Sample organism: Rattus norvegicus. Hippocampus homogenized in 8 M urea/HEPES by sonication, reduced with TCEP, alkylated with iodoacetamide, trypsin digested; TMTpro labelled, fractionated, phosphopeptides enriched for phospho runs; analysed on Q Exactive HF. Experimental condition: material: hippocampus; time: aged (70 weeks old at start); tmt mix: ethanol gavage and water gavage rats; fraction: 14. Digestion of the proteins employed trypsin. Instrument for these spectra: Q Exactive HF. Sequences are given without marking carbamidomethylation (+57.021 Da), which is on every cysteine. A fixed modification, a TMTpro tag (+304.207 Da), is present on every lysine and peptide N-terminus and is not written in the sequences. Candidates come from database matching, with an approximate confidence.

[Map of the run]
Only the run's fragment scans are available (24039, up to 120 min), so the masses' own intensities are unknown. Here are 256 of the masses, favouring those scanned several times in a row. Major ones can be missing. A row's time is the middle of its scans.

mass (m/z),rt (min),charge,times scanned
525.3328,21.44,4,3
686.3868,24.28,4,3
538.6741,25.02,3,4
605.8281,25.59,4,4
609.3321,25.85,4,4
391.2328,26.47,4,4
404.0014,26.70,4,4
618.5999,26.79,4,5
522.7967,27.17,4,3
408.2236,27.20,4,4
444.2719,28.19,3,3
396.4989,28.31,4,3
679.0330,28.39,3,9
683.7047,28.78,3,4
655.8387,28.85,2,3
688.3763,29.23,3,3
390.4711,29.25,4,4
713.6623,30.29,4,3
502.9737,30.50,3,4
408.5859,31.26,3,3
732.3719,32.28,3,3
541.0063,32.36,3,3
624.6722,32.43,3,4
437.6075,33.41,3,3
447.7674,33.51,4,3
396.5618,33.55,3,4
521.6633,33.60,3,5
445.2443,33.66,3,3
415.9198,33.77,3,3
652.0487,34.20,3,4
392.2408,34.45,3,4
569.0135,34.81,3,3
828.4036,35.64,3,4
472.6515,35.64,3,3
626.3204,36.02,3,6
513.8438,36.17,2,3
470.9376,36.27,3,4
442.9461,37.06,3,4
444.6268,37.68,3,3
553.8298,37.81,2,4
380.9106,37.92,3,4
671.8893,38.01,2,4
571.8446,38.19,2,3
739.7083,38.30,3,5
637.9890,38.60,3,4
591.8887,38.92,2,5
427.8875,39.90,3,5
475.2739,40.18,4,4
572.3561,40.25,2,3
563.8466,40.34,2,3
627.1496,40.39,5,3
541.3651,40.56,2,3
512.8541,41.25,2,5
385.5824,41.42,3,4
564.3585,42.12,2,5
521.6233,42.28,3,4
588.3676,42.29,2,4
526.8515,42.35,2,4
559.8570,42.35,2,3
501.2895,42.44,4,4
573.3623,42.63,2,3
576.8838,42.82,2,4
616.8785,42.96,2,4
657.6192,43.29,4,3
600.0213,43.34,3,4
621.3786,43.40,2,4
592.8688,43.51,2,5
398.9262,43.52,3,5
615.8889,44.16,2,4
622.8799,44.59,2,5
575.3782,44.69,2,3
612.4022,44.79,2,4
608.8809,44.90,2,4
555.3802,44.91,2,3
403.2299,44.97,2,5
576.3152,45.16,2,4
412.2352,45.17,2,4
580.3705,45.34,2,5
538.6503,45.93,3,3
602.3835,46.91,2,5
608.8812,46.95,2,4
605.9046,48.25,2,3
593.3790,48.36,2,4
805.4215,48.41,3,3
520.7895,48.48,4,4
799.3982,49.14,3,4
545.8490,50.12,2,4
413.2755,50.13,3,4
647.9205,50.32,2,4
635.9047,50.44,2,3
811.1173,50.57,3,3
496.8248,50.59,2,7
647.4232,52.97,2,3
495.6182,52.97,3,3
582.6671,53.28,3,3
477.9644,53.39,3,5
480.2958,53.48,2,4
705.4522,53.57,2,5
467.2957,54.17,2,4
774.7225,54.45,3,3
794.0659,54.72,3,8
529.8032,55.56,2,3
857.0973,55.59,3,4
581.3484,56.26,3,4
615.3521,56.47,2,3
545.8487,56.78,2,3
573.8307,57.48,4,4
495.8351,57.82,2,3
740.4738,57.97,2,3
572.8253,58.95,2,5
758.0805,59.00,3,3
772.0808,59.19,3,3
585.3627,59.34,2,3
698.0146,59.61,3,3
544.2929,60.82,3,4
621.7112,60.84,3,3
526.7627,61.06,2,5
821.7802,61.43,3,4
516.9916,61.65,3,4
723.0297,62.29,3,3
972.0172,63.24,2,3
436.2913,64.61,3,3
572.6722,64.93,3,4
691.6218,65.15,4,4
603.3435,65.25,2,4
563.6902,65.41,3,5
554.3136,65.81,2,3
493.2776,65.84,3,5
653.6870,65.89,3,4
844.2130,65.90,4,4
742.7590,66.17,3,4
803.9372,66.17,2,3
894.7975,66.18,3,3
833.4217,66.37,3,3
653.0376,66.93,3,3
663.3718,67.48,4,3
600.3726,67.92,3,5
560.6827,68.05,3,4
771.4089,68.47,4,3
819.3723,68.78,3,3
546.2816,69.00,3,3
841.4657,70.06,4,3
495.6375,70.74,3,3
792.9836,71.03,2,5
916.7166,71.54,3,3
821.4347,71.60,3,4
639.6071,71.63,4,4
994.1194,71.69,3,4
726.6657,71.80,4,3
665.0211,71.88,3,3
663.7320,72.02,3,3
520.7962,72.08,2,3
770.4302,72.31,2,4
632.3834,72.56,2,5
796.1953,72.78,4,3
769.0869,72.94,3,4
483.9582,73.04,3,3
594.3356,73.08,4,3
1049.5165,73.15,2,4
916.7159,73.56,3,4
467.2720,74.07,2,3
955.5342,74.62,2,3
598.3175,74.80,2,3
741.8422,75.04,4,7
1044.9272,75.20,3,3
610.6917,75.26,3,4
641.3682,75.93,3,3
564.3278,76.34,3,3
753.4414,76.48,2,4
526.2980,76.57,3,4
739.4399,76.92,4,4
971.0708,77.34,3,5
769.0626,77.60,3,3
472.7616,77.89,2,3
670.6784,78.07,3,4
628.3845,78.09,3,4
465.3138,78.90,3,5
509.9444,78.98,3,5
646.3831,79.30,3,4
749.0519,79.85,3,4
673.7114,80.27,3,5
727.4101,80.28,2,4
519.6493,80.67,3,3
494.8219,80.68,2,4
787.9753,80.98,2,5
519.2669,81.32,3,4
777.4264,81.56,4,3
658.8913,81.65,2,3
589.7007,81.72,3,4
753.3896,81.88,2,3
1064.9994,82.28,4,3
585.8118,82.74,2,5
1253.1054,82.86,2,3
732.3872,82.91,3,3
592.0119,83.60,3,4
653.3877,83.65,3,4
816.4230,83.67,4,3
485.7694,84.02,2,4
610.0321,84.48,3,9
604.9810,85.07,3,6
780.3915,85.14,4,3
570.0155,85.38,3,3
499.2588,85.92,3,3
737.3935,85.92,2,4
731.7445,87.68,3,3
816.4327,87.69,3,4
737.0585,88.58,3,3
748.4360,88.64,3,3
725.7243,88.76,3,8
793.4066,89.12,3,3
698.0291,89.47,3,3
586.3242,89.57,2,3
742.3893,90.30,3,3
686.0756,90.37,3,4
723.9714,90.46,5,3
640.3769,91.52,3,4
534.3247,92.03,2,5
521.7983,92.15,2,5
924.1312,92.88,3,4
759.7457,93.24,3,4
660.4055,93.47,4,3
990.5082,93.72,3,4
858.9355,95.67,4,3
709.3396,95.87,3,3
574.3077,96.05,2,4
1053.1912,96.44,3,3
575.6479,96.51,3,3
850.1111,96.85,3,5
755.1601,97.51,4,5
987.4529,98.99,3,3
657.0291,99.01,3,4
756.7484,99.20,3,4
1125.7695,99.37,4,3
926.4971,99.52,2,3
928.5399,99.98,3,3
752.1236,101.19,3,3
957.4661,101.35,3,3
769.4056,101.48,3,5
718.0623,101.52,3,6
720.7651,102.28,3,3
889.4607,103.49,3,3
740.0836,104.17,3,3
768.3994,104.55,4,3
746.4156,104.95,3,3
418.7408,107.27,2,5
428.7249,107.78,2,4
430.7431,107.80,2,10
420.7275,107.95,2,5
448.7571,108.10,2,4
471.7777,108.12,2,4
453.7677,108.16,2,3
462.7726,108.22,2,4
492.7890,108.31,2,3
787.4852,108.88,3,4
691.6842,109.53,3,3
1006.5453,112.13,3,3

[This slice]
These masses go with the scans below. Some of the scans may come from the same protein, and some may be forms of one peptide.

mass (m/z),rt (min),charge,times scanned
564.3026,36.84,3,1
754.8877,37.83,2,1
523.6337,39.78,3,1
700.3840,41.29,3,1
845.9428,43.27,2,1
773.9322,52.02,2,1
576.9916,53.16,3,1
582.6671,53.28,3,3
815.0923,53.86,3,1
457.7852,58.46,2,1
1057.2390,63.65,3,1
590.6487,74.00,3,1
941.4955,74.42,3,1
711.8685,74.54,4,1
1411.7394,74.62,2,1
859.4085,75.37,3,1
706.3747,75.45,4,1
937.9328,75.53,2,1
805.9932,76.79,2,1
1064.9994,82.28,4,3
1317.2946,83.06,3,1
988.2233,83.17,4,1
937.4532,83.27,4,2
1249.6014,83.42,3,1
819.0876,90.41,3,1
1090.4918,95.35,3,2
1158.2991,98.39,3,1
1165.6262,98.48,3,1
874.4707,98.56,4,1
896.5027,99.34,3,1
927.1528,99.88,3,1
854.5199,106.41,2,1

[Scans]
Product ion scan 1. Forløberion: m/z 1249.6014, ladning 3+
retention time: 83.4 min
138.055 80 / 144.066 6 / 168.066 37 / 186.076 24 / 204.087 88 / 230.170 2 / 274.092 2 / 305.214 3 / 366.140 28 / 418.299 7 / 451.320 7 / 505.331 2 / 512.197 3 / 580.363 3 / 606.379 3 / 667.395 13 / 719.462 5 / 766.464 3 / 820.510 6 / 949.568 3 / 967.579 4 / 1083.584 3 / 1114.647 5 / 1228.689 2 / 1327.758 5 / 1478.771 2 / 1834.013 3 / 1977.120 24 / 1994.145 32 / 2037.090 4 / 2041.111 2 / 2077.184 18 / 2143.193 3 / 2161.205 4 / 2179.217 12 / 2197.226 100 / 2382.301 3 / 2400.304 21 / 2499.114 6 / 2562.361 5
Identified fragments: [(451.32, "y1 +K"), (580.36, "y2 +E"), (667.40, "y3 +S"), (766.46, "y4 +V"), (418.30, "b1 +I"), (505.33, "b2 +S"), (606.38, "b3 +T"), (719.46, "b4 +L"), (820.51, "b5 +T"), (967.58, "b6 +F"), (1114.65, "b7 +F"), (1228.69, "b8 +N"), (1327.76, "b9 +V"), (949.57, "b6-18"), (138.06, "oxonium HexNAc fragment"), (144.07, "oxonium HexNAc fragment"), (168.07, "oxonium HexNAc-2H2O"), (186.08, "oxonium HexNAc-H2O"), (204.09, "oxonium HexNAc"), (366.14, "oxonium HexHexNAc"), (512.20, "oxonium HexHexNAcFuc"), (1994.15, "Y0"), (2197.23, "Y1"), (2400.30, "Y2"), (2562.36, "Y3"), (305.21, "whole tag")]
Sequences that fit:
- ISTLTFFNVSEK plus an N-glycan near 1753 Da; its composition is open (90%)

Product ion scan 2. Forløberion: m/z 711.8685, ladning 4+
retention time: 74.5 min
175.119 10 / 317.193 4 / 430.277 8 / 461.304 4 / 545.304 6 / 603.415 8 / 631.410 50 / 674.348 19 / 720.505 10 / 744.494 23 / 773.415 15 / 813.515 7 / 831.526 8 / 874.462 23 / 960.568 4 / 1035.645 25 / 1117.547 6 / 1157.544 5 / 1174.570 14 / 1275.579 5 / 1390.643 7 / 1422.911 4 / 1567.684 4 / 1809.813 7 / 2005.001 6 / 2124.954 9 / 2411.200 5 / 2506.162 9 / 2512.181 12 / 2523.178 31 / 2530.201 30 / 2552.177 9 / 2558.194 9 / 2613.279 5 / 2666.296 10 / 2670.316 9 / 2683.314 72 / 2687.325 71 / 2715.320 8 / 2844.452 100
Identified fragments: [(175.12, "y1 +R"), (720.51, "y3 +IK"), (1035.65, "y6 +ISD"), (2411.20, "y18"), (1275.58, "b9"), (1567.68, "b11 +EY"), (1809.81, "b13 +LE"), (2124.95, "b16 +ISD"), (2005.00, "y14-17"), (2844.45, "p")]
Sequences that fit:
- EGQGFVSEDEYLEISDIKR and a sodium ion in place of a proton (+21.982 Da), position not fixed by the fragments (40%)

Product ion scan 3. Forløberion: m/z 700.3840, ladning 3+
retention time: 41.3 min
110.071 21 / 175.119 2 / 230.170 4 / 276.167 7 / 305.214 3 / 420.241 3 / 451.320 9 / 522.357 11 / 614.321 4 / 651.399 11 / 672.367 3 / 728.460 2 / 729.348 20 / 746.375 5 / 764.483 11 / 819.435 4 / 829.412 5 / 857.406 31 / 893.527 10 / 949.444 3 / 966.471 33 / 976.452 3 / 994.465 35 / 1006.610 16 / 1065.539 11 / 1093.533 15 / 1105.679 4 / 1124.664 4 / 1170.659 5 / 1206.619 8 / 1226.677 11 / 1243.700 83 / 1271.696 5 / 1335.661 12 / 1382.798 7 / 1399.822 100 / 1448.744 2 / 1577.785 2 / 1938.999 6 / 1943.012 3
Identified fragments: [(451.32, "y1 +K"), (522.36, "y2 +A"), (651.40, "y3 +E"), (764.48, "y4 +L"), (893.53, "y5 +E"), (1006.61, "y6 +L"), (1105.68, "y7 +V"), (420.24, "b1 +D"), (614.32, "b3 +GH"), (729.35, "b4 +D"), (857.41, "b5 +Q"), (994.47, "b6 +H"), (1093.53, "b7 +V"), (1206.62, "b8 +L"), (1335.66, "b9 +E"), (1448.74, "b10 +L"), (1577.79, "b11 +E"), (976.45, "b6-18"), (829.41, "a5"), (966.47, "a6"), (1065.54, "a7"), (110.07, "immonium H"), (305.21, "whole tag")]
Sequences that fit:
- DGHDQHVLELEAK (99%)

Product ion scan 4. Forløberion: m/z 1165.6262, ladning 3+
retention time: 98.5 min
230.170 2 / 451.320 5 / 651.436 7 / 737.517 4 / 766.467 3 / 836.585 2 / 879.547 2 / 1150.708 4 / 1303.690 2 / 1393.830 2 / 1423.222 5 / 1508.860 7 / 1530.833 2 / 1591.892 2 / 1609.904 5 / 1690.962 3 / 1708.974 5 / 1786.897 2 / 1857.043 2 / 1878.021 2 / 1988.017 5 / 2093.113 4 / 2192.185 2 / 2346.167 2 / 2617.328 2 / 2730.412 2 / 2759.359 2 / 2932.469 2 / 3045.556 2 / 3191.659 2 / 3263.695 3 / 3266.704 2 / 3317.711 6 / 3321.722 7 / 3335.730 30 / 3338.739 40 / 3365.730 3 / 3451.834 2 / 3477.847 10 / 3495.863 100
Identified fragments: none made
Sequences that fit: unknown

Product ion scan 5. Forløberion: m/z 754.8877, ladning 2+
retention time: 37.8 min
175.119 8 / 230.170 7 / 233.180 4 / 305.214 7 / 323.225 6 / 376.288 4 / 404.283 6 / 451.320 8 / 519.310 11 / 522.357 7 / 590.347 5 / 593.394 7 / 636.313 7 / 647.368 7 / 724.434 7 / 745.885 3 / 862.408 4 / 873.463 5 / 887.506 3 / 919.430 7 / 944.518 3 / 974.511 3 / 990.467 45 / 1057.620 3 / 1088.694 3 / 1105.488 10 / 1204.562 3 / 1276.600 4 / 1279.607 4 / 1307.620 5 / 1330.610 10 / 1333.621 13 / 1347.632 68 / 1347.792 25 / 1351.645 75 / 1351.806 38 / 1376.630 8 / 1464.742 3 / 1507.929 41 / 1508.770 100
Identified fragments: [(175.12, "y1 +R"), (636.31, "y5"), (862.41, "y7 +PE"), (919.43, "y8 +G"), (990.47, "y9 +A"), (1105.49, "y10 +D"), (404.28, "b1 +V"), (519.31, "b2 +D"), (590.35, "b3 +A"), (647.37, "b4 +G"), (873.46, "b6 +PE"), (974.51, "b7 +T"), (376.29, "a1"), (745.89, "p-18^2"), (1508.77, "p"), (305.21, "whole tag")]
Sequences that fit:
- VDAGPETMTQR (99%)

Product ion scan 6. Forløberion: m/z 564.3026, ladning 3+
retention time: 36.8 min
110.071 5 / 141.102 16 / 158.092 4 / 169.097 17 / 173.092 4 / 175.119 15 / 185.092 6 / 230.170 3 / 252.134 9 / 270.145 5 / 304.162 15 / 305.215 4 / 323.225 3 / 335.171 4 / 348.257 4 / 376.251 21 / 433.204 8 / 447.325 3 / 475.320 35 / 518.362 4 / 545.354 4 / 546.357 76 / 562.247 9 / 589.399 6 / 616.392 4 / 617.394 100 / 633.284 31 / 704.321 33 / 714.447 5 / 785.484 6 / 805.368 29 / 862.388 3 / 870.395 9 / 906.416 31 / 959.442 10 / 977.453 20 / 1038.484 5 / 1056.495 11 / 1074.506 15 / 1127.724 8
Identified fragments: [(175.12, "y1 +R"), (304.16, "y2 +E"), (433.20, "y3 +E"), (562.25, "y4 +E"), (633.28, "y5 +A"), (704.32, "y6 +A"), (805.37, "y7 +T"), (906.42, "y8 +T"), (977.45, "y9 +A"), (1074.51, "y10 +P"), (376.25, "b1 +A"), (475.32, "b2 +V"), (546.36, "b3 +A"), (617.39, "b4 +A"), (714.45, "b5 +P"), (785.48, "b6 +A"), (158.09, "y1-17"), (959.44, "y9-18"), (1056.50, "y10-18"), (348.26, "a1"), (447.33, "a2"), (518.36, "a3"), (589.40, "a4"), (141.10, "int. AP-28"), (169.10, "int. AP"), (173.09, "int. AT"), (252.13, "int. PAT-18"), (270.15, "int. PAT"), (305.22, "whole tag")]
Sequences that fit:
- AVAAPATTAAEEER (99%)

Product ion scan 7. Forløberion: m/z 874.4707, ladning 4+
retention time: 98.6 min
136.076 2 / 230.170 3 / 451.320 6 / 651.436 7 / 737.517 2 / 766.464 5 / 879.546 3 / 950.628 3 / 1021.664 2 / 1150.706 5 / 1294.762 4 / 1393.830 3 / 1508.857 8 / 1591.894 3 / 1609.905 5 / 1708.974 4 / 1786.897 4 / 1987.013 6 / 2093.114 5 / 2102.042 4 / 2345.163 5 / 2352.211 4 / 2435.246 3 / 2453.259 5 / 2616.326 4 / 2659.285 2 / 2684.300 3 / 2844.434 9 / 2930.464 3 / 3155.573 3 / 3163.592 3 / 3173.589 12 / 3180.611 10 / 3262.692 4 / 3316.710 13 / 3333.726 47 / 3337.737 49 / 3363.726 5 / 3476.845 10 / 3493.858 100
Identified fragments: none made
Sequences that fit: no reliable match

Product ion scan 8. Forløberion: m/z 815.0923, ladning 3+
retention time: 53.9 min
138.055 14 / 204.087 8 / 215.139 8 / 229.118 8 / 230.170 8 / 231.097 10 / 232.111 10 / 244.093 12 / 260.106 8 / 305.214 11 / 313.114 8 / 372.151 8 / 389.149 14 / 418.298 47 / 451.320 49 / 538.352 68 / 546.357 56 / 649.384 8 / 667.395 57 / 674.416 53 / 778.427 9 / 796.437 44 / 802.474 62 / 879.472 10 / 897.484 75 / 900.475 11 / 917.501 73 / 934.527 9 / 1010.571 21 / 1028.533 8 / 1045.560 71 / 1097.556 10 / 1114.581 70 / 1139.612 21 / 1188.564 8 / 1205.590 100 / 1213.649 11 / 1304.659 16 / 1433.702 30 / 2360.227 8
Identified fragments: [(451.32, "y1 +K"), (538.35, "y2 +S"), (667.40, "y3 +E"), (796.44, "y4 +E"), (897.48, "y5 +T"), (1010.57, "y6 +I"), (1139.61, "y7 +E"), (418.30, "b1 +I"), (546.36, "b2 +Q"), (674.42, "b3 +Q"), (802.47, "b4 +Q"), (917.50, "b5 +D"), (1045.56, "b6 +Q"), (1205.59, "b7 +C"), (1304.66, "b8 +V"), (1433.70, "b9 +E"), (649.38, "y3-18"), (778.43, "y4-18"), (879.47, "y5-18"), (900.48, "b5-17"), (1028.53, "b6-17"), (1188.56, "b7-17"), (215.14, "int. IT"), (229.12, "int. VE"), (231.10, "int. TE"), (232.11, "int. CV-28"), (244.09, "int. QD"), (260.11, "int. CV"), (372.15, "int. QQD"), (389.15, "int. CVE"), (305.21, "whole tag")]
Sequences that fit:
- IQQQDQCVEITEESK (99%)

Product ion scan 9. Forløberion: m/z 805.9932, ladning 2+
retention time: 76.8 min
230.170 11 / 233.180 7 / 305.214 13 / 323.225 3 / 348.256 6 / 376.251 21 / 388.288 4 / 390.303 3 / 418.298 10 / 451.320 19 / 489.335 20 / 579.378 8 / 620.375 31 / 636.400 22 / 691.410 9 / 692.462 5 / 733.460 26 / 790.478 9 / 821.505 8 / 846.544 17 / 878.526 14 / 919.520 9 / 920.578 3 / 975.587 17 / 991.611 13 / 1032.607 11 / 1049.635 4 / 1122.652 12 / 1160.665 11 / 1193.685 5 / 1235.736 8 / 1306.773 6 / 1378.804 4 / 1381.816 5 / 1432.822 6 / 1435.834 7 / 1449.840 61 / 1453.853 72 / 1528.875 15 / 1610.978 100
Identified fragments: [(451.32, "y1 +K"), (579.38, "y2 +Q"), (636.40, "y3 +G"), (878.53, "y5 +LE"), (991.61, "y6 +L"), (1122.65, "y7 +M"), (1235.74, "y8 +I"), (376.25, "b1 +A"), (489.34, "b2 +I"), (620.38, "b3 +M"), (733.46, "b4 +L"), (846.54, "b5 +L"), (975.59, "b6 +E"), (1032.61, "b7 +G"), (1160.67, "b8 +Q"), (348.26, "a1"), (1610.98, "p"), (305.21, "whole tag")]
Sequences that fit:
- AIMLLEGQK (99%)

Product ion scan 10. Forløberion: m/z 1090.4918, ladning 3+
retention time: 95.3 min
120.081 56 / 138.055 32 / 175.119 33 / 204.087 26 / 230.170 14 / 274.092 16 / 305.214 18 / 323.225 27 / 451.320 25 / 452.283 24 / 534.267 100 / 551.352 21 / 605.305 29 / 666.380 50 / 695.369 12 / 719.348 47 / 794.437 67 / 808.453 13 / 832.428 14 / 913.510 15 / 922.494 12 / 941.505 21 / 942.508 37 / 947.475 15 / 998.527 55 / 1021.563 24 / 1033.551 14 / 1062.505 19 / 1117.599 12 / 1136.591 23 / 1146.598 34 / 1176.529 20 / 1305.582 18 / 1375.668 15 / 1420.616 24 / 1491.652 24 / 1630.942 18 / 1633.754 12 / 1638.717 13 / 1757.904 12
Identified fragments: none made
Sequences that fit: no reliable match

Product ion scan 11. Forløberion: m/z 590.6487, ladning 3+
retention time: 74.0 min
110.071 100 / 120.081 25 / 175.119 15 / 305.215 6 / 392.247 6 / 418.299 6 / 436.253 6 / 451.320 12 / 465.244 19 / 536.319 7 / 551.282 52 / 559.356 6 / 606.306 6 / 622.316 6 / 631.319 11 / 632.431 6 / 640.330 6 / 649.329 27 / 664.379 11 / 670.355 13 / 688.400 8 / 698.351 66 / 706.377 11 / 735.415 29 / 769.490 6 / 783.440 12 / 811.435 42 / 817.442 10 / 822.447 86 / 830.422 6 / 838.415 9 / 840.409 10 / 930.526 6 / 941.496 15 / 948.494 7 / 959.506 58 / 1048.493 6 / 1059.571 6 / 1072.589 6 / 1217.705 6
Identified fragments: [(175.12, "y1 +R"), (536.32, "y4 +FLT"), (664.38, "y5 +Q"), (735.42, "y6 +A"), (822.45, "y7 +S"), (959.51, "y8 +H"), (1072.59, "y9 +I"), (436.25, "b1 +M"), (551.28, "b2 +D"), (698.35, "b3 +F"), (811.44, "b4 +I"), (948.49, "b5 +H"), (941.50, "y8-18"), (670.36, "a3"), (783.44, "a4"), (110.07, "immonium H"), (120.08, "immonium F"), (305.22, "whole tag")]
Sequences that fit:
- MDFIHSAQFLTR (99%)

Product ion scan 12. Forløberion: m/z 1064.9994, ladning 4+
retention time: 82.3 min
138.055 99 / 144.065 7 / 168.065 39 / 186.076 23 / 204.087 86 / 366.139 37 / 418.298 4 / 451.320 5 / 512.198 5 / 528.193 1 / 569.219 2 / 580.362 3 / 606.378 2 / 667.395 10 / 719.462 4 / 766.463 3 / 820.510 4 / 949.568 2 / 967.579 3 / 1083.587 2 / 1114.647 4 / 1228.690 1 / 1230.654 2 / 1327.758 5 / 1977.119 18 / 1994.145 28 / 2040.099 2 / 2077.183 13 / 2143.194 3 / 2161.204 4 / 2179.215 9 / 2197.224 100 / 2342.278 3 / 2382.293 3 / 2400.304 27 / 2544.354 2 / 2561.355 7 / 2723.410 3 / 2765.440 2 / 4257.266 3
Identified fragments: [(451.32, "y1 +K"), (580.36, "y2 +E"), (667.40, "y3 +S"), (766.46, "y4 +V"), (418.30, "b1 +I"), (606.38, "b3 +ST"), (719.46, "b4 +L"), (820.51, "b5 +T"), (967.58, "b6 +F"), (1114.65, "b7 +F"), (1228.69, "b8 +N"), (1327.76, "b9 +V"), (949.57, "b6-18"), (138.06, "oxonium HexNAc fragment"), (144.07, "oxonium HexNAc fragment"), (168.07, "oxonium HexNAc-2H2O"), (186.08, "oxonium HexNAc-H2O"), (204.09, "oxonium HexNAc"), (366.14, "oxonium HexHexNAc"), (512.20, "oxonium HexHexNAcFuc"), (528.19, "oxonium Hex2HexNAc"), (1994.15, "Y0"), (2197.22, "Y1"), (2400.30, "Y2")]
Sequences that fit:
- ISTLTFFNVSEK plus an N-glycan near 2263 Da; its composition is open (90%)

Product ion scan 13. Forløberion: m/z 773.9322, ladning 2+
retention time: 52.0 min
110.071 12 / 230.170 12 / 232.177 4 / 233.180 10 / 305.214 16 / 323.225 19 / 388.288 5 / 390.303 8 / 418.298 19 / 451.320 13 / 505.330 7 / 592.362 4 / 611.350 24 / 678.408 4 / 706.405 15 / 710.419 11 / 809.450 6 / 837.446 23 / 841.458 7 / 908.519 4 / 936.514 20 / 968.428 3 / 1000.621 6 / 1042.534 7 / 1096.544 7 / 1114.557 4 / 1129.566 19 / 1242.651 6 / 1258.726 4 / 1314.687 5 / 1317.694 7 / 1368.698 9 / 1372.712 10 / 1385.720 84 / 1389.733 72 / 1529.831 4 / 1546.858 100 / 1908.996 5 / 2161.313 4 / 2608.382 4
Identified fragments: [(451.32, "y1 +K"), (611.35, "y2 +C"), (710.42, "y3 +V"), (841.46, "y4 +M"), (1042.53, "y6 +SN"), (1129.57, "y7 +S"), (418.30, "b1 +L"), (505.33, "b2 +S"), (592.36, "b3 +S"), (706.41, "b4 +N"), (837.45, "b5 +M"), (936.51, "b6 +V"), (1096.54, "b7 +C"), (390.30, "a1"), (678.41, "a4"), (809.45, "a5"), (908.52, "a6"), (1546.86, "p"), (305.21, "whole tag")]
Sequences that fit:
- LSSNMVCK (99%)

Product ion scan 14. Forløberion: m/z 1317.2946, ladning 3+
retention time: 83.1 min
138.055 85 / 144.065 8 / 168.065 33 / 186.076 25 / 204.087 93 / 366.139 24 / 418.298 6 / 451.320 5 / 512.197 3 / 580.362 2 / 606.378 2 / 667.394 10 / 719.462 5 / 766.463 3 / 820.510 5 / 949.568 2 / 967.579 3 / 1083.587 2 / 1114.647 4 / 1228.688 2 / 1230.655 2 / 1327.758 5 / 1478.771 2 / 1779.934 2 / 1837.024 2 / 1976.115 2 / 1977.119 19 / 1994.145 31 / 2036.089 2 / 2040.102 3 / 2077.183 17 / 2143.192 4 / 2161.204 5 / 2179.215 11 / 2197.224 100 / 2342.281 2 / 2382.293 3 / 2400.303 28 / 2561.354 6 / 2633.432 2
Identified fragments: [(451.32, "y1 +K"), (580.36, "y2 +E"), (667.39, "y3 +S"), (766.46, "y4 +V"), (418.30, "b1 +I"), (606.38, "b3 +ST"), (719.46, "b4 +L"), (820.51, "b5 +T"), (967.58, "b6 +F"), (1114.65, "b7 +F"), (1228.69, "b8 +N"), (1327.76, "b9 +V"), (949.57, "b6-18"), (138.06, "oxonium HexNAc fragment"), (144.07, "oxonium HexNAc fragment"), (168.07, "oxonium HexNAc-2H2O"), (186.08, "oxonium HexNAc-H2O"), (204.09, "oxonium HexNAc"), (366.14, "oxonium HexHexNAc"), (512.20, "oxonium HexHexNAcFuc"), (1994.15, "Y0"), (2197.22, "Y1"), (2400.30, "Y2")]
Sequences that fit:
- ISTLTFFNVSEK with an N-glycan of about 1956 Da, composition not settled (90%)

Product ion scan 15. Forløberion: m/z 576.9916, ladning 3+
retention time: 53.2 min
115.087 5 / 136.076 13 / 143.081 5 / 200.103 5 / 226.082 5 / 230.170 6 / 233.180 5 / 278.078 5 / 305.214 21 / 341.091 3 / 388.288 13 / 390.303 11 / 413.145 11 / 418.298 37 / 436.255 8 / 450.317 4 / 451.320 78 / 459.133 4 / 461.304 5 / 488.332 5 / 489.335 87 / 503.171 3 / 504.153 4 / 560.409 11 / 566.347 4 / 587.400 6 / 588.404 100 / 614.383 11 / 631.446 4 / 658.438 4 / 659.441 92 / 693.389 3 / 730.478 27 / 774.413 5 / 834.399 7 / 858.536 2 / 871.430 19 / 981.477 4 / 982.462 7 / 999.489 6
Identified fragments: [(451.32, "y1 +K"), (614.38, "y2 +Y"), (774.41, "y3 +C"), (871.43, "y4 +N[-17.0265]"), (999.49, "y5 +Q"), (418.30, "b1 +I"), (489.34, "b2 +A"), (588.40, "b3 +V"), (659.44, "b4 +A"), (730.48, "b5 +A"), (858.54, "b6 +Q"), (982.46, "y5-17"), (390.30, "a1"), (560.41, "a3"), (631.45, "a4"), (115.09, "int. AA-28"), (143.08, "int. AA"), (200.10, "int. AQ"), (226.08, "int. QN[-17.0265]"), (136.08, "immonium Y"), (305.21, "whole tag")]
Sequences that fit:
- IAVAAQN[-17.0265]CYK (90%)

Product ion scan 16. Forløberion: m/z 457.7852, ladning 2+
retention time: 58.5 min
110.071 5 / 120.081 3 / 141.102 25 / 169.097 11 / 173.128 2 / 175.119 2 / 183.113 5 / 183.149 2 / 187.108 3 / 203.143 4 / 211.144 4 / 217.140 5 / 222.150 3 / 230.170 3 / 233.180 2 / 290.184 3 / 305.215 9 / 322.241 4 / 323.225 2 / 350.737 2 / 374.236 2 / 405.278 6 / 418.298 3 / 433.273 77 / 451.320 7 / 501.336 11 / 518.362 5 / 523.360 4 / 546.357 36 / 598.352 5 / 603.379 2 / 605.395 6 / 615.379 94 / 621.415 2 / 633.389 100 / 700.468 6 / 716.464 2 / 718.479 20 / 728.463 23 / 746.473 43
Identified fragments: none made
Sequences that fit: unknown

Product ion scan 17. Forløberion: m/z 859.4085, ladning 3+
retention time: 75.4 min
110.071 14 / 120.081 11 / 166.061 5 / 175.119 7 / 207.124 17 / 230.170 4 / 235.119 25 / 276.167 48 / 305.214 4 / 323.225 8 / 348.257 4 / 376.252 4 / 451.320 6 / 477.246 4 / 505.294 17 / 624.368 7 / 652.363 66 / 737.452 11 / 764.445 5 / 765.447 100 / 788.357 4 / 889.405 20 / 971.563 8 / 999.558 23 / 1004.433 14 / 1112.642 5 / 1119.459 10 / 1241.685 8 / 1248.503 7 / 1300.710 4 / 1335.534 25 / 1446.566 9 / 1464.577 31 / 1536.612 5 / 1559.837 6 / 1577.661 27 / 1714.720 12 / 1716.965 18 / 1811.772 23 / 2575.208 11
Identified fragments: [(175.12, "y1 +R"), (276.17, "y2 +T"), (788.36, "y6"), (889.41, "y7 +T"), (1004.43, "y8 +D"), (1119.46, "y9 +D"), (1248.50, "y10 +E"), (1335.53, "y11 +S"), (1464.58, "y12 +E"), (1577.66, "y13 +L"), (1714.72, "y14 +H"), (1811.77, "y15 +P"), (376.25, "b1 +A"), (505.29, "b2 +E"), (652.36, "b3 +F"), (765.45, "b4 +I"), (999.56, "b6 +PH"), (1112.64, "b7 +L"), (1241.69, "b8 +E"), (1446.57, "y12-18"), (348.26, "a1"), (624.37, "a3"), (737.45, "a4"), (971.56, "a6"), (207.12, "int. PH-28"), (235.12, "int. PH"), (477.25, "int. PHLE"), (110.07, "immonium H"), (120.08, "immonium F"), (305.21, "whole tag")]
Sequences that fit:
- AEFIPHLESEDDTSYFDTR (99%)

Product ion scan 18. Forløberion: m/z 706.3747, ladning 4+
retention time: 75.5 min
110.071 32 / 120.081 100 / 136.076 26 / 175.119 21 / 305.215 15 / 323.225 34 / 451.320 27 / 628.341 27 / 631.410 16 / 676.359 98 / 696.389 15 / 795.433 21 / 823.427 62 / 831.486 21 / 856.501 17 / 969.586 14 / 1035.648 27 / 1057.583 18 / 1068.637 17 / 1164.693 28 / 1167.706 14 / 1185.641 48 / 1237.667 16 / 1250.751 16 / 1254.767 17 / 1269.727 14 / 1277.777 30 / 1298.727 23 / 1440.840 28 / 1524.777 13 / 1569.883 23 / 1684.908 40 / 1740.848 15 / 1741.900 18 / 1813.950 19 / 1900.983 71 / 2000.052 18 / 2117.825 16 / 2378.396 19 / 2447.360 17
Identified fragments: [(175.12, "y1 +R"), (1035.65, "y6"), (1164.69, "y7 +E"), (1277.78, "y8 +L"), (1440.84, "y9 +Y"), (1569.88, "y10 +E"), (1684.91, "y11 +D"), (1813.95, "y12 +E"), (1900.98, "y13 +S"), (2000.05, "y14 +V"), (676.36, "b4"), (823.43, "b5 +F"), (795.43, "a5"), (120.08, "immonium F"), (136.08, "immonium Y"), (305.22, "whole tag")]
Sequences that fit:
- EGQGFVSEDEYLEISDIKR (99%)

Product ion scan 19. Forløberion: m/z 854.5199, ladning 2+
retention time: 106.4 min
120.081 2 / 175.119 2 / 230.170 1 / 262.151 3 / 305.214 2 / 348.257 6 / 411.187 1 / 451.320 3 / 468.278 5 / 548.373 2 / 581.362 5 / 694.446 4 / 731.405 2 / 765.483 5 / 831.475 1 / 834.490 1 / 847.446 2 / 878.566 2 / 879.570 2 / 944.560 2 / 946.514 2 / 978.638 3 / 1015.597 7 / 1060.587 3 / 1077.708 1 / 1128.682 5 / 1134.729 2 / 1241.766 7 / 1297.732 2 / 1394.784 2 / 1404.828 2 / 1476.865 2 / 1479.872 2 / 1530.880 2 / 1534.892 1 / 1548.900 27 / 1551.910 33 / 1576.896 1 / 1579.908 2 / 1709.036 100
Identified fragments: [(175.12, "y1 +R"), (262.15, "y2 +S"), (731.41, "y7"), (468.28, "b1 +Y"), (581.36, "b2 +L"), (694.45, "b3 +I"), (765.48, "b4 +A"), (878.57, "b5 +L"), (305.21, "whole tag")]
Sequences that fit:
- YLIALVVGALESR (90%)

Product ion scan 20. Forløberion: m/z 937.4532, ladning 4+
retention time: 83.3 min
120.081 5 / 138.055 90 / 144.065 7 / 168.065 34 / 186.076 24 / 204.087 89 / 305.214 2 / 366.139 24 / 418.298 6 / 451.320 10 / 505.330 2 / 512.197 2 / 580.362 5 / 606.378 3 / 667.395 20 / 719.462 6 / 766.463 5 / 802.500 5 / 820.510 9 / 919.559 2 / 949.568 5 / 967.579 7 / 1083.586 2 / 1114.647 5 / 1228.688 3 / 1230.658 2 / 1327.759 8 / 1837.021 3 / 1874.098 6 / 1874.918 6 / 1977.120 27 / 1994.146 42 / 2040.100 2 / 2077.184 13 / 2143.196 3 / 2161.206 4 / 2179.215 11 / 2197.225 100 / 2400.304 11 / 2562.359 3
Identified fragments: [(451.32, "y1 +K"), (580.36, "y2 +E"), (667.40, "y3 +S"), (766.46, "y4 +V"), (418.30, "b1 +I"), (505.33, "b2 +S"), (606.38, "b3 +T"), (719.46, "b4 +L"), (820.51, "b5 +T"), (967.58, "b6 +F"), (1114.65, "b7 +F"), (1228.69, "b8 +N"), (1327.76, "b9 +V"), (802.50, "b5-18"), (949.57, "b6-18"), (138.06, "oxonium HexNAc fragment"), (144.07, "oxonium HexNAc fragment"), (168.07, "oxonium HexNAc-2H2O"), (186.08, "oxonium HexNAc-H2O"), (204.09, "oxonium HexNAc"), (366.14, "oxonium HexHexNAc"), (512.20, "oxonium HexHexNAcFuc"), (1994.15, "Y0"), (2197.23, "Y1"), (2400.30, "Y2"), (2562.36, "Y3"), (120.08, "immonium F"), (305.21, "whole tag")]
Sequences that fit:
- ISTLTFFNVSEK plus an N-glycan near 1753 Da; its composition is open (90%)

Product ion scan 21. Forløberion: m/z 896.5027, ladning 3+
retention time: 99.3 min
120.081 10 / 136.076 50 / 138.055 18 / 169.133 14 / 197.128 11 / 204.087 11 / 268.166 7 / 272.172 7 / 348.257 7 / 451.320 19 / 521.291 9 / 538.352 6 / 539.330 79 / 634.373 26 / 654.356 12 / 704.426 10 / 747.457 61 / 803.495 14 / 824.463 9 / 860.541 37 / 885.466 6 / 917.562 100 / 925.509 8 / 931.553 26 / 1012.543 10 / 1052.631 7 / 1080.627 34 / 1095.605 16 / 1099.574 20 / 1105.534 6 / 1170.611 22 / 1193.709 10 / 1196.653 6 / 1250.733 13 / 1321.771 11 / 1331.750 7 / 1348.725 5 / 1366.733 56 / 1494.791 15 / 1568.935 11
Identified fragments: [(272.17, "y2 +PR"), (539.33, "y5 +GPL"), (654.36, "y6 +N[+0.9840]"), (824.46, "y8 +GL"), (925.51, "y9 +T"), (1012.54, "y10 +S"), (1099.57, "y11 +S"), (1170.61, "y12 +A"), (1366.73, "y14 +PV"), (1494.79, "y16 +GA"), (521.29, "b2 +SE"), (634.37, "b3 +I"), (747.46, "b4 +L"), (860.54, "b5 +L"), (917.56, "b6 +G"), (1080.63, "b7 +Y"), (1193.71, "b8 +L"), (1250.73, "b9 +G"), (1321.77, "b10 +A"), (1348.73, "y14-18"), (1052.63, "a7"), (169.13, "int. PV-28"), (197.13, "int. PV"), (268.17, "int. APV"), (136.08, "immonium Y")]
Sequences that fit:
- SEILLGYLGAPVASSTGLN[+0.9840]GPLPR (99%)

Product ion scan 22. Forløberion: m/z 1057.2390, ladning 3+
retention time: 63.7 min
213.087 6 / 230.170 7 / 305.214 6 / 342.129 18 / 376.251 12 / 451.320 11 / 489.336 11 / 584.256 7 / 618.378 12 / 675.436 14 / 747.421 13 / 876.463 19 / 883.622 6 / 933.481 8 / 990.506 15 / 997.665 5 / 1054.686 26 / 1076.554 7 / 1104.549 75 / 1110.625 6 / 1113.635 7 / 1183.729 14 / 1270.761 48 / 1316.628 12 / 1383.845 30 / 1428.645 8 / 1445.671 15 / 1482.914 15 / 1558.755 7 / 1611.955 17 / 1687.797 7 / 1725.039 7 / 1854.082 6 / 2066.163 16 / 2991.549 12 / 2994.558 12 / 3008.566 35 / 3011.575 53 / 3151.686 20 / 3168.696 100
Identified fragments: [(451.32, "y1 +K"), (883.62, "y2 +K"), (997.67, "y3 +N"), (1054.69, "y4 +G"), (1183.73, "y5 +E"), (1270.76, "y6 +S"), (1383.85, "y7 +I"), (1482.91, "y8 +V"), (1611.96, "y9 +E"), (1725.04, "y10 +I"), (1854.08, "y11 +E"), (2066.16, "y13 +PD"), (376.25, "b1 +A"), (489.34, "b2 +I"), (618.38, "b3 +E"), (747.42, "b4 +E"), (876.46, "b5 +E"), (933.48, "b6 +G"), (990.51, "b7 +G"), (1104.55, "b8 +N"), (1316.63, "b10 +PD"), (1445.67, "b11 +E"), (1558.76, "b12 +I"), (1687.80, "b13 +E"), (1428.65, "b11-17"), (1076.55, "a8"), (213.09, "int. PD"), (342.13, "int. PDE"), (584.26, "int. PDEIE"), (305.21, "whole tag")]
Sequences that fit:
- AIEEEGGNPDEIEVISEGNKK (99%)

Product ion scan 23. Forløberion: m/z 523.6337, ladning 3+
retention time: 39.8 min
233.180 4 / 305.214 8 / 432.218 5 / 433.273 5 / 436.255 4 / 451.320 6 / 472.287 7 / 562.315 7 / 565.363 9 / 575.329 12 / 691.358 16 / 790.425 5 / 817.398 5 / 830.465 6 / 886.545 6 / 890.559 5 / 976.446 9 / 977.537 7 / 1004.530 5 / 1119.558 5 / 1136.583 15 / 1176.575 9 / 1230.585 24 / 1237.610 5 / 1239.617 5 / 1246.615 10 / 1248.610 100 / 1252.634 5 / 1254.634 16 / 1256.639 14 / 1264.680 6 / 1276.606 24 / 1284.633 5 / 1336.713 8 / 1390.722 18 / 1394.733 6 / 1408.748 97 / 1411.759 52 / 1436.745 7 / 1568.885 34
Identified fragments: [(451.32, "y1 +K"), (565.36, "y2 +N"), (977.54, "y5 +PWE"), (436.26, "b1 +M"), (1004.53, "b5"), (575.33, "b2-17"), (1568.89, "p"), (305.21, "whole tag")]
Sequences that fit:
- MRPWENK (75%)

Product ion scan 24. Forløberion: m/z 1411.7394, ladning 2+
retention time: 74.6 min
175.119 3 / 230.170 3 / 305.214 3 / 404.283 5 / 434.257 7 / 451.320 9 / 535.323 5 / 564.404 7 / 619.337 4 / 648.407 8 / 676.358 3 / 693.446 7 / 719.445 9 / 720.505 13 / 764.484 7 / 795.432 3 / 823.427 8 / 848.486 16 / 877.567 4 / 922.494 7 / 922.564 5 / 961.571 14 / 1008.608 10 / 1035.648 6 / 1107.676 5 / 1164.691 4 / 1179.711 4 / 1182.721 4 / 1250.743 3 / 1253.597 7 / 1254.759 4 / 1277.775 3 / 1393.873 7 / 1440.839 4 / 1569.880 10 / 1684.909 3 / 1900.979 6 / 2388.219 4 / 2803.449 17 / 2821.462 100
Same neutral mass as scan 18, at another charge. Shared peaks include that scan's y1, y6, y7, y8, y9, y10, y11 and y13.
Identified fragments: [(175.12, "y1 +R"), (720.51, "y3 +IK"), (922.56, "y5 +SD"), (1035.65, "y6 +I"), (1164.69, "y7 +E"), (1277.78, "y8 +L"), (1440.84, "y9 +Y"), (1569.88, "y10 +E"), (1684.91, "y11 +D"), (1900.98, "y13 +SE"), (434.26, "b1 +E"), (619.34, "b3 +GQ"), (676.36, "b4 +G"), (823.43, "b5 +F"), (922.49, "b6 +V"), (1253.60, "b9 +SED"), (795.43, "a5"), (305.21, "whole tag")]
Sequences that fit:
- EGQGFVSEDEYLEISDIKR (99%)

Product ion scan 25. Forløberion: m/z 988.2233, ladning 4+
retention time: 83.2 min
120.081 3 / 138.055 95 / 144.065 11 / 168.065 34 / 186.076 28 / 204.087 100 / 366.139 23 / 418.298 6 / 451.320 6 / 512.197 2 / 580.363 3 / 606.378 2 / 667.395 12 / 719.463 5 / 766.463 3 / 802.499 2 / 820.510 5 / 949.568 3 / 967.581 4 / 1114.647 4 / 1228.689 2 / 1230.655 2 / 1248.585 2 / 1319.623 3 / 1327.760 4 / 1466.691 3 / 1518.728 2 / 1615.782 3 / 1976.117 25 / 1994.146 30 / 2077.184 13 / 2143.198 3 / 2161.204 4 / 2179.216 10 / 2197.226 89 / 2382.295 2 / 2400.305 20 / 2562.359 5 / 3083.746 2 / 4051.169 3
Identified fragments: [(451.32, "y1 +K"), (580.36, "y2 +E"), (667.40, "y3 +S"), (766.46, "y4 +V"), (418.30, "b1 +I"), (606.38, "b3 +ST"), (719.46, "b4 +L"), (820.51, "b5 +T"), (967.58, "b6 +F"), (1114.65, "b7 +F"), (1228.69, "b8 +N"), (1327.76, "b9 +V"), (802.50, "b5-18"), (949.57, "b6-18"), (138.06, "oxonium HexNAc fragment"), (144.07, "oxonium HexNAc fragment"), (168.07, "oxonium HexNAc-2H2O"), (186.08, "oxonium HexNAc-H2O"), (204.09, "oxonium HexNAc"), (366.14, "oxonium HexHexNAc"), (512.20, "oxonium HexHexNAcFuc"), (1994.15, "Y0"), (2197.23, "Y1"), (2400.31, "Y2"), (2562.36, "Y3"), (120.08, "immonium F")]
Sequences that fit:
- ISTLTFFNVSEK with an N-glycan of about 1956 Da, composition not settled (90%)

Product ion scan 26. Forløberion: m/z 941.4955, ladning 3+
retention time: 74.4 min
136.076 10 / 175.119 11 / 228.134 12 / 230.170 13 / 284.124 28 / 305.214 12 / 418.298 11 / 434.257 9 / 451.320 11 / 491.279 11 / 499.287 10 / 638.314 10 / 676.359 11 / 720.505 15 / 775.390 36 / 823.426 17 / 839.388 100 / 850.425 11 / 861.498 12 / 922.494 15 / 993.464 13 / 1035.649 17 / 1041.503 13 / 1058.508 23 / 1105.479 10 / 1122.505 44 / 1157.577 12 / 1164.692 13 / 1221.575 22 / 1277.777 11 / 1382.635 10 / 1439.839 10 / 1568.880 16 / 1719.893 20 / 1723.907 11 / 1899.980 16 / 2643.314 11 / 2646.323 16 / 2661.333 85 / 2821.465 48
Same neutral mass as scan 24, in a different charge state and at about the same time. Recurring here: scan 24's b4, b5, b6, y1, y3, y6, y7 and y8.
Identified fragments: [(175.12, "y1 +R"), (720.51, "y3 +IK"), (1035.65, "y6 +ISD"), (1164.69, "y7 +E"), (1277.78, "y8 +L"), (434.26, "b1 +E"), (491.28, "b2 +G"), (676.36, "b4 +QG"), (823.43, "b5 +F"), (922.49, "b6 +V"), (1382.64, "b10"), (136.08, "immonium Y"), (305.21, "whole tag")]
Sequences that fit:
- EGQGFVSEDEYLEISDIKR (99%)

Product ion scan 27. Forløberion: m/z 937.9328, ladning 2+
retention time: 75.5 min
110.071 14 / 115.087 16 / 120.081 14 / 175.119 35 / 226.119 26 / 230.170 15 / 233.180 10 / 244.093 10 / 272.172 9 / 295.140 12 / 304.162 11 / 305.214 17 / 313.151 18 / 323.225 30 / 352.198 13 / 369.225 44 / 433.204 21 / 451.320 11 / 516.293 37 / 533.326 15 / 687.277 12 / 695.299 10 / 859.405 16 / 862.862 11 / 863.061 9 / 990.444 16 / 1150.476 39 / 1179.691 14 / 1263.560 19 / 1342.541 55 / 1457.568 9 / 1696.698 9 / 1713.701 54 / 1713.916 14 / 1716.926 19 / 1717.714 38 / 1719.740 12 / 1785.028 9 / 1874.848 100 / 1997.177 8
Identified fragments: [(175.12, "y1 +R"), (304.16, "y2 +E"), (433.20, "y3 +E"), (695.30, "y5 +FD"), (1342.54, "y11"), (1457.57, "y12 +D"), (533.33, "b2 +LD"), (1874.85, "p"), (120.08, "immonium F"), (305.21, "whole tag")]
Sequences that fit:
- LDGMGCLEFDEER (99%)

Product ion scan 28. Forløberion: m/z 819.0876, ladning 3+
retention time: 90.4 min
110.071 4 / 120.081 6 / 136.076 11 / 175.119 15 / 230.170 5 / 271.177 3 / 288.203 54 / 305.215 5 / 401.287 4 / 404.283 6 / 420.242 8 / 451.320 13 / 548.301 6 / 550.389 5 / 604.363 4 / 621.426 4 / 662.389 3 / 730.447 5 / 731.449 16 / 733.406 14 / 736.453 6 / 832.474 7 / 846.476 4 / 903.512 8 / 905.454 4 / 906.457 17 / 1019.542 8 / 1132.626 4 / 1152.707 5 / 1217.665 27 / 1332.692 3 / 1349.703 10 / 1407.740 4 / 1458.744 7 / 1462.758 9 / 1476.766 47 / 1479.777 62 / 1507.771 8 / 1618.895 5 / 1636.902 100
Identified fragments: none made
Sequences that fit: unidentified

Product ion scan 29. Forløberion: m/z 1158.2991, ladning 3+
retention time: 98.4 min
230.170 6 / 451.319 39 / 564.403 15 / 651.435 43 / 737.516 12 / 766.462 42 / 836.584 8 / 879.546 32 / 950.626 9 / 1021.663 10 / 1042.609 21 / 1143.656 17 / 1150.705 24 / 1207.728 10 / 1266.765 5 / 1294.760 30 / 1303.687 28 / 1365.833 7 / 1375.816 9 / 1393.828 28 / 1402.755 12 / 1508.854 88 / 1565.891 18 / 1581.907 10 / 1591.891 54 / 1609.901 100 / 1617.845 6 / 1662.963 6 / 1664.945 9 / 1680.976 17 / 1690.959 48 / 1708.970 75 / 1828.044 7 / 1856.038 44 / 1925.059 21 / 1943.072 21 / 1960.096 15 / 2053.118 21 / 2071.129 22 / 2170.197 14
Identified fragments: [(451.32, "y1 +K"), (564.40, "y2 +L"), (651.44, "y3 +S"), (766.46, "y4 +D"), (879.55, "y5 +L"), (1042.61, "y6 +Y"), (1143.66, "y7 +T"), (1303.69, "y8 +C"), (1402.76, "y9 +V"), (1617.85, "y11 +SQ"), (737.52, "b1 +K"), (836.58, "b2 +V"), (950.63, "b3 +N"), (1021.66, "b4 +A"), (1150.71, "b5 +E"), (1207.73, "b6 +G"), (1294.76, "b7 +S"), (1393.83, "b8 +V"), (1508.85, "b9 +D"), (1609.90, "b10 +T"), (1708.97, "b11 +V"), (1856.04, "b12 +F"), (1943.07, "b13 +S"), (2071.13, "b14 +Q"), (2170.20, "b15 +V"), (1375.82, "b8-18"), (1591.89, "b10-18"), (1690.96, "b11-18"), (1925.06, "b13-18"), (2053.12, "b14-18"), (1266.77, "a7"), (1365.83, "a8"), (1581.91, "a10"), (1680.98, "a11"), (1828.04, "a12")]
Sequences that fit:
- KVNAEGSVDTVFSQVCTYLDSLK (99%)

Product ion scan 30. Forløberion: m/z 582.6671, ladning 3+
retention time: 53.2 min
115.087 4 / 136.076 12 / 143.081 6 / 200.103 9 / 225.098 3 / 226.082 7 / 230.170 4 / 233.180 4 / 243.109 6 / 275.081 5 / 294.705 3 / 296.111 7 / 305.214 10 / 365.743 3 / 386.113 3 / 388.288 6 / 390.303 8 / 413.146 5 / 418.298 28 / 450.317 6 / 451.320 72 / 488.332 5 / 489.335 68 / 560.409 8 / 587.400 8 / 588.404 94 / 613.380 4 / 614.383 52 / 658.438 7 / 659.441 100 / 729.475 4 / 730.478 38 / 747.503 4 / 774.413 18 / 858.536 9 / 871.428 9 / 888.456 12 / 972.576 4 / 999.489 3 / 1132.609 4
Against scan 15, the neutral mass is about 17.03 Da heavier. Shared peaks include scan 15's b2, b3, b4, b5, b6, y1, y2 and y3. Shifted by that mass: scan 15's y4 to 888.46.
Identified fragments: [(451.32, "y1 +K"), (614.38, "y2 +Y"), (774.41, "y3 +C"), (888.46, "y4 +N"), (418.30, "b1 +I"), (489.34, "b2 +A"), (588.40, "b3 +V"), (659.44, "b4 +A"), (730.48, "b5 +A"), (858.54, "b6 +Q"), (972.58, "b7 +N"), (1132.61, "b8 +C"), (871.43, "y4-17"), (999.49, "y5-17"), (390.30, "a1"), (560.41, "a3"), (115.09, "int. AA-28"), (143.08, "int. AA"), (200.10, "int. AQ"), (243.11, "int. QN"), (275.08, "int. NC"), (136.08, "immonium Y"), (305.21, "whole tag")]
Sequences that fit:
- IAVAAQNCYK (99%)

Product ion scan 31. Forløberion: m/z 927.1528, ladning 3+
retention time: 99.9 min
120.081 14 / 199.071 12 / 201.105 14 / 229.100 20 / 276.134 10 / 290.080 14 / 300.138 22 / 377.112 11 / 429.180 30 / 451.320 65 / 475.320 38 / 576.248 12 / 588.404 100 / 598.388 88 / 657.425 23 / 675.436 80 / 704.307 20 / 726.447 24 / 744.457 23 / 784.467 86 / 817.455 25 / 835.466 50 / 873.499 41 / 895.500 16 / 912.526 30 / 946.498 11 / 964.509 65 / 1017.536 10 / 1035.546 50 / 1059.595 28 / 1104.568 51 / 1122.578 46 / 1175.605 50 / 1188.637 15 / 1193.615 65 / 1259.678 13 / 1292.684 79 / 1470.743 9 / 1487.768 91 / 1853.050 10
Identified fragments: [(451.32, "y1 +K"), (598.39, "y2 +F"), (784.47, "y3 +W"), (912.53, "y4 +Q"), (1059.60, "y5 +F"), (1188.64, "y6 +E"), (1259.68, "y7 +A"), (1487.77, "y9 +PM"), (475.32, "b2 +GI"), (588.40, "b3 +L"), (675.44, "b4 +S"), (835.47, "b5 +C"), (964.51, "b6 +E"), (1035.55, "b7 +A"), (1122.58, "b8 +S"), (1193.62, "b9 +A"), (1292.68, "b10 +V"), (895.50, "y4-17"), (1470.74, "y9-17"), (657.43, "b4-18"), (817.46, "b5-18"), (946.50, "b6-18"), (1017.54, "b7-18"), (1104.57, "b8-18"), (1175.61, "b9-18"), (201.11, "int. PM-28"), (229.10, "int. PM"), (276.13, "int. FQ"), (290.08, "int. CE"), (300.14, "int. PMA"), (377.11, "int. SCE"), (429.18, "int. PMAE"), (576.25, "int. PMAEF"), (704.31, "int. PMAEFQ"), (120.08, "immonium F")]
Sequences that fit:
- GILSCEASAVPMAEFQWFK (99%)

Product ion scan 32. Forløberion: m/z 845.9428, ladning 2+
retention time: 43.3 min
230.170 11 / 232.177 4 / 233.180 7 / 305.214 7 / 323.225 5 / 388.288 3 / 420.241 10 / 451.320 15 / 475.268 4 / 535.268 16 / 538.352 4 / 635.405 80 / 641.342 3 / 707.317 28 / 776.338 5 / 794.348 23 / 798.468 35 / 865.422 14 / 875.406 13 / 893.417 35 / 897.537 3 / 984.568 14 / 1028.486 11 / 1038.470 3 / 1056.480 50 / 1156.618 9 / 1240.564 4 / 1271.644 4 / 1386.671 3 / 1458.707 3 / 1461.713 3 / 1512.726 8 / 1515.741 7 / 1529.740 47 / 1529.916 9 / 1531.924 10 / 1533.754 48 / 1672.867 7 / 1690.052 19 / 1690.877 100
Identified fragments: [(451.32, "y1 +K"), (538.35, "y2 +S"), (635.41, "y3 +P"), (798.47, "y4 +Y"), (897.54, "y5 +V"), (984.57, "y6 +S"), (1156.62, "y8 +GN[+0.9840]"), (1271.64, "y9 +D"), (420.24, "b1 +D"), (535.27, "b2 +D"), (707.32, "b4 +GN[+0.9840]"), (794.35, "b5 +S"), (893.42, "b6 +V"), (1056.48, "b7 +Y"), (1240.56, "b9 +PS"), (776.34, "b5-18"), (875.41, "b6-18"), (1038.47, "b7-18"), (865.42, "a6"), (1028.49, "a7"), (1690.88, "p"), (305.21, "whole tag")]
Sequences that fit:
- DDGN[+0.9840]SVYPSK (98%)

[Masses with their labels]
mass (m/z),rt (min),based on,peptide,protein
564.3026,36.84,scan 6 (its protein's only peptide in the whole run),AVAAPATTAAEEER,Slc7a5 (rests on one peptide)
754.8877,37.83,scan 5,VDAGPETMTQR,Ak1
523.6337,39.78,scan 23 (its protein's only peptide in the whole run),MRPWENK (uncertain),"Kng1 (or a close relative), if the peptide is right (rests on one peptide)"
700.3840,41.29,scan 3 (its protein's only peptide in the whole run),DGHDQHVLELEAK,Clip1 (rests on one peptide)
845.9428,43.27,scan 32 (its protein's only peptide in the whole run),DDGN[+0.9840]SVYPSK,Hcn1 (rests on one peptide)
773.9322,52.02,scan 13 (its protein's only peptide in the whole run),LSSNMVCK,Usp30 (rests on one peptide)
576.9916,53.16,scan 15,IAVAAQN[-17.0265]CYK,Tpi1
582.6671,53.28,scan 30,IAVAAQNCYK,Tpi1
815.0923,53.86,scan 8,IQQQDQCVEITEESK,Dctn3l1
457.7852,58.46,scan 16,not assigned,-
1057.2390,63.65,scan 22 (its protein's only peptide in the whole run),AIEEEGGNPDEIEVISEGNKK,Safb (rests on one peptide)
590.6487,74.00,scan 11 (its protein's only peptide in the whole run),MDFIHSAQFLTR,Tbc1d14 (rests on one peptide)
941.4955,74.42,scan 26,EGQGFVSEDEYLEISDIKR,Opcml
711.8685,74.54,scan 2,EGQGFVSEDEYLEISDIKR with a sodium ion in place of a proton (+21.982 Da) (unlocalised) (only a guess),"Opcml, if the peptide is right"
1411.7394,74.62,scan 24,EGQGFVSEDEYLEISDIKR,Opcml
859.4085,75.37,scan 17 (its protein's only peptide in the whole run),AEFIPHLESEDDTSYFDTR,Mast1 (rests on one peptide)
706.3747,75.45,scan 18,EGQGFVSEDEYLEISDIKR,Opcml
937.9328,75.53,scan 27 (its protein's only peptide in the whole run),LDGMGCLEFDEER,Cbfb (rests on one peptide)
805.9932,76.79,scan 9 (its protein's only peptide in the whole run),AIMLLEGQK,Sdr39u1 (rests on one peptide)
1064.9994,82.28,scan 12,"ISTLTFFNVSEK, glycosylated (about 2263 Da of glycan, composition uncertain)",Opcml
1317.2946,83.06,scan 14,ISTLTFFNVSEK plus an N-glycan near 1956 Da; its composition is open,Opcml
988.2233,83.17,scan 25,"ISTLTFFNVSEK, glycosylated (about 1956 Da of glycan, composition uncertain)",Opcml
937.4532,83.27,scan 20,"ISTLTFFNVSEK, glycosylated (about 1753 Da of glycan, composition uncertain)",Opcml
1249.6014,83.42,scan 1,"ISTLTFFNVSEK with an N-glycan of about 1753 Da, composition not settled",Opcml
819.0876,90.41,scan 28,not assigned,-
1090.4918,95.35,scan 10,not assigned,-
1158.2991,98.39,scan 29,KVNAEGSVDTVFSQVCTYLDSLK,Ak1
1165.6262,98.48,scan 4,not assigned,-
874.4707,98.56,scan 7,not assigned,-
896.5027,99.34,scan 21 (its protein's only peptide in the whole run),SEILLGYLGAPVASSTGLN[+0.9840]GPLPR,Miga2 (rests on one peptide)
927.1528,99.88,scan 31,GILSCEASAVPMAEFQWFK,Opcml
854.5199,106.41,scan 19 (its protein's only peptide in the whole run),YLIALVVGALESR,Lta4h (rests on one peptide)

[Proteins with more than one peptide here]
- Scans 1, 12, 14, 18, 20, 24, 25, 26 and 31: 3 peptides of Opioid-binding protein/cell adhesion molecule (Opcml, P32736). These scans cover residues 176-194, 240-258 and 278-289 of its 345 residues. Scan 2 may belong here too.
- Scans 5 and 29: 2 peptides of Adenylate kinase isoenzyme 1 (Ak1, P39069). These scans cover residues 118-128 and 172-194 of its 194 residues.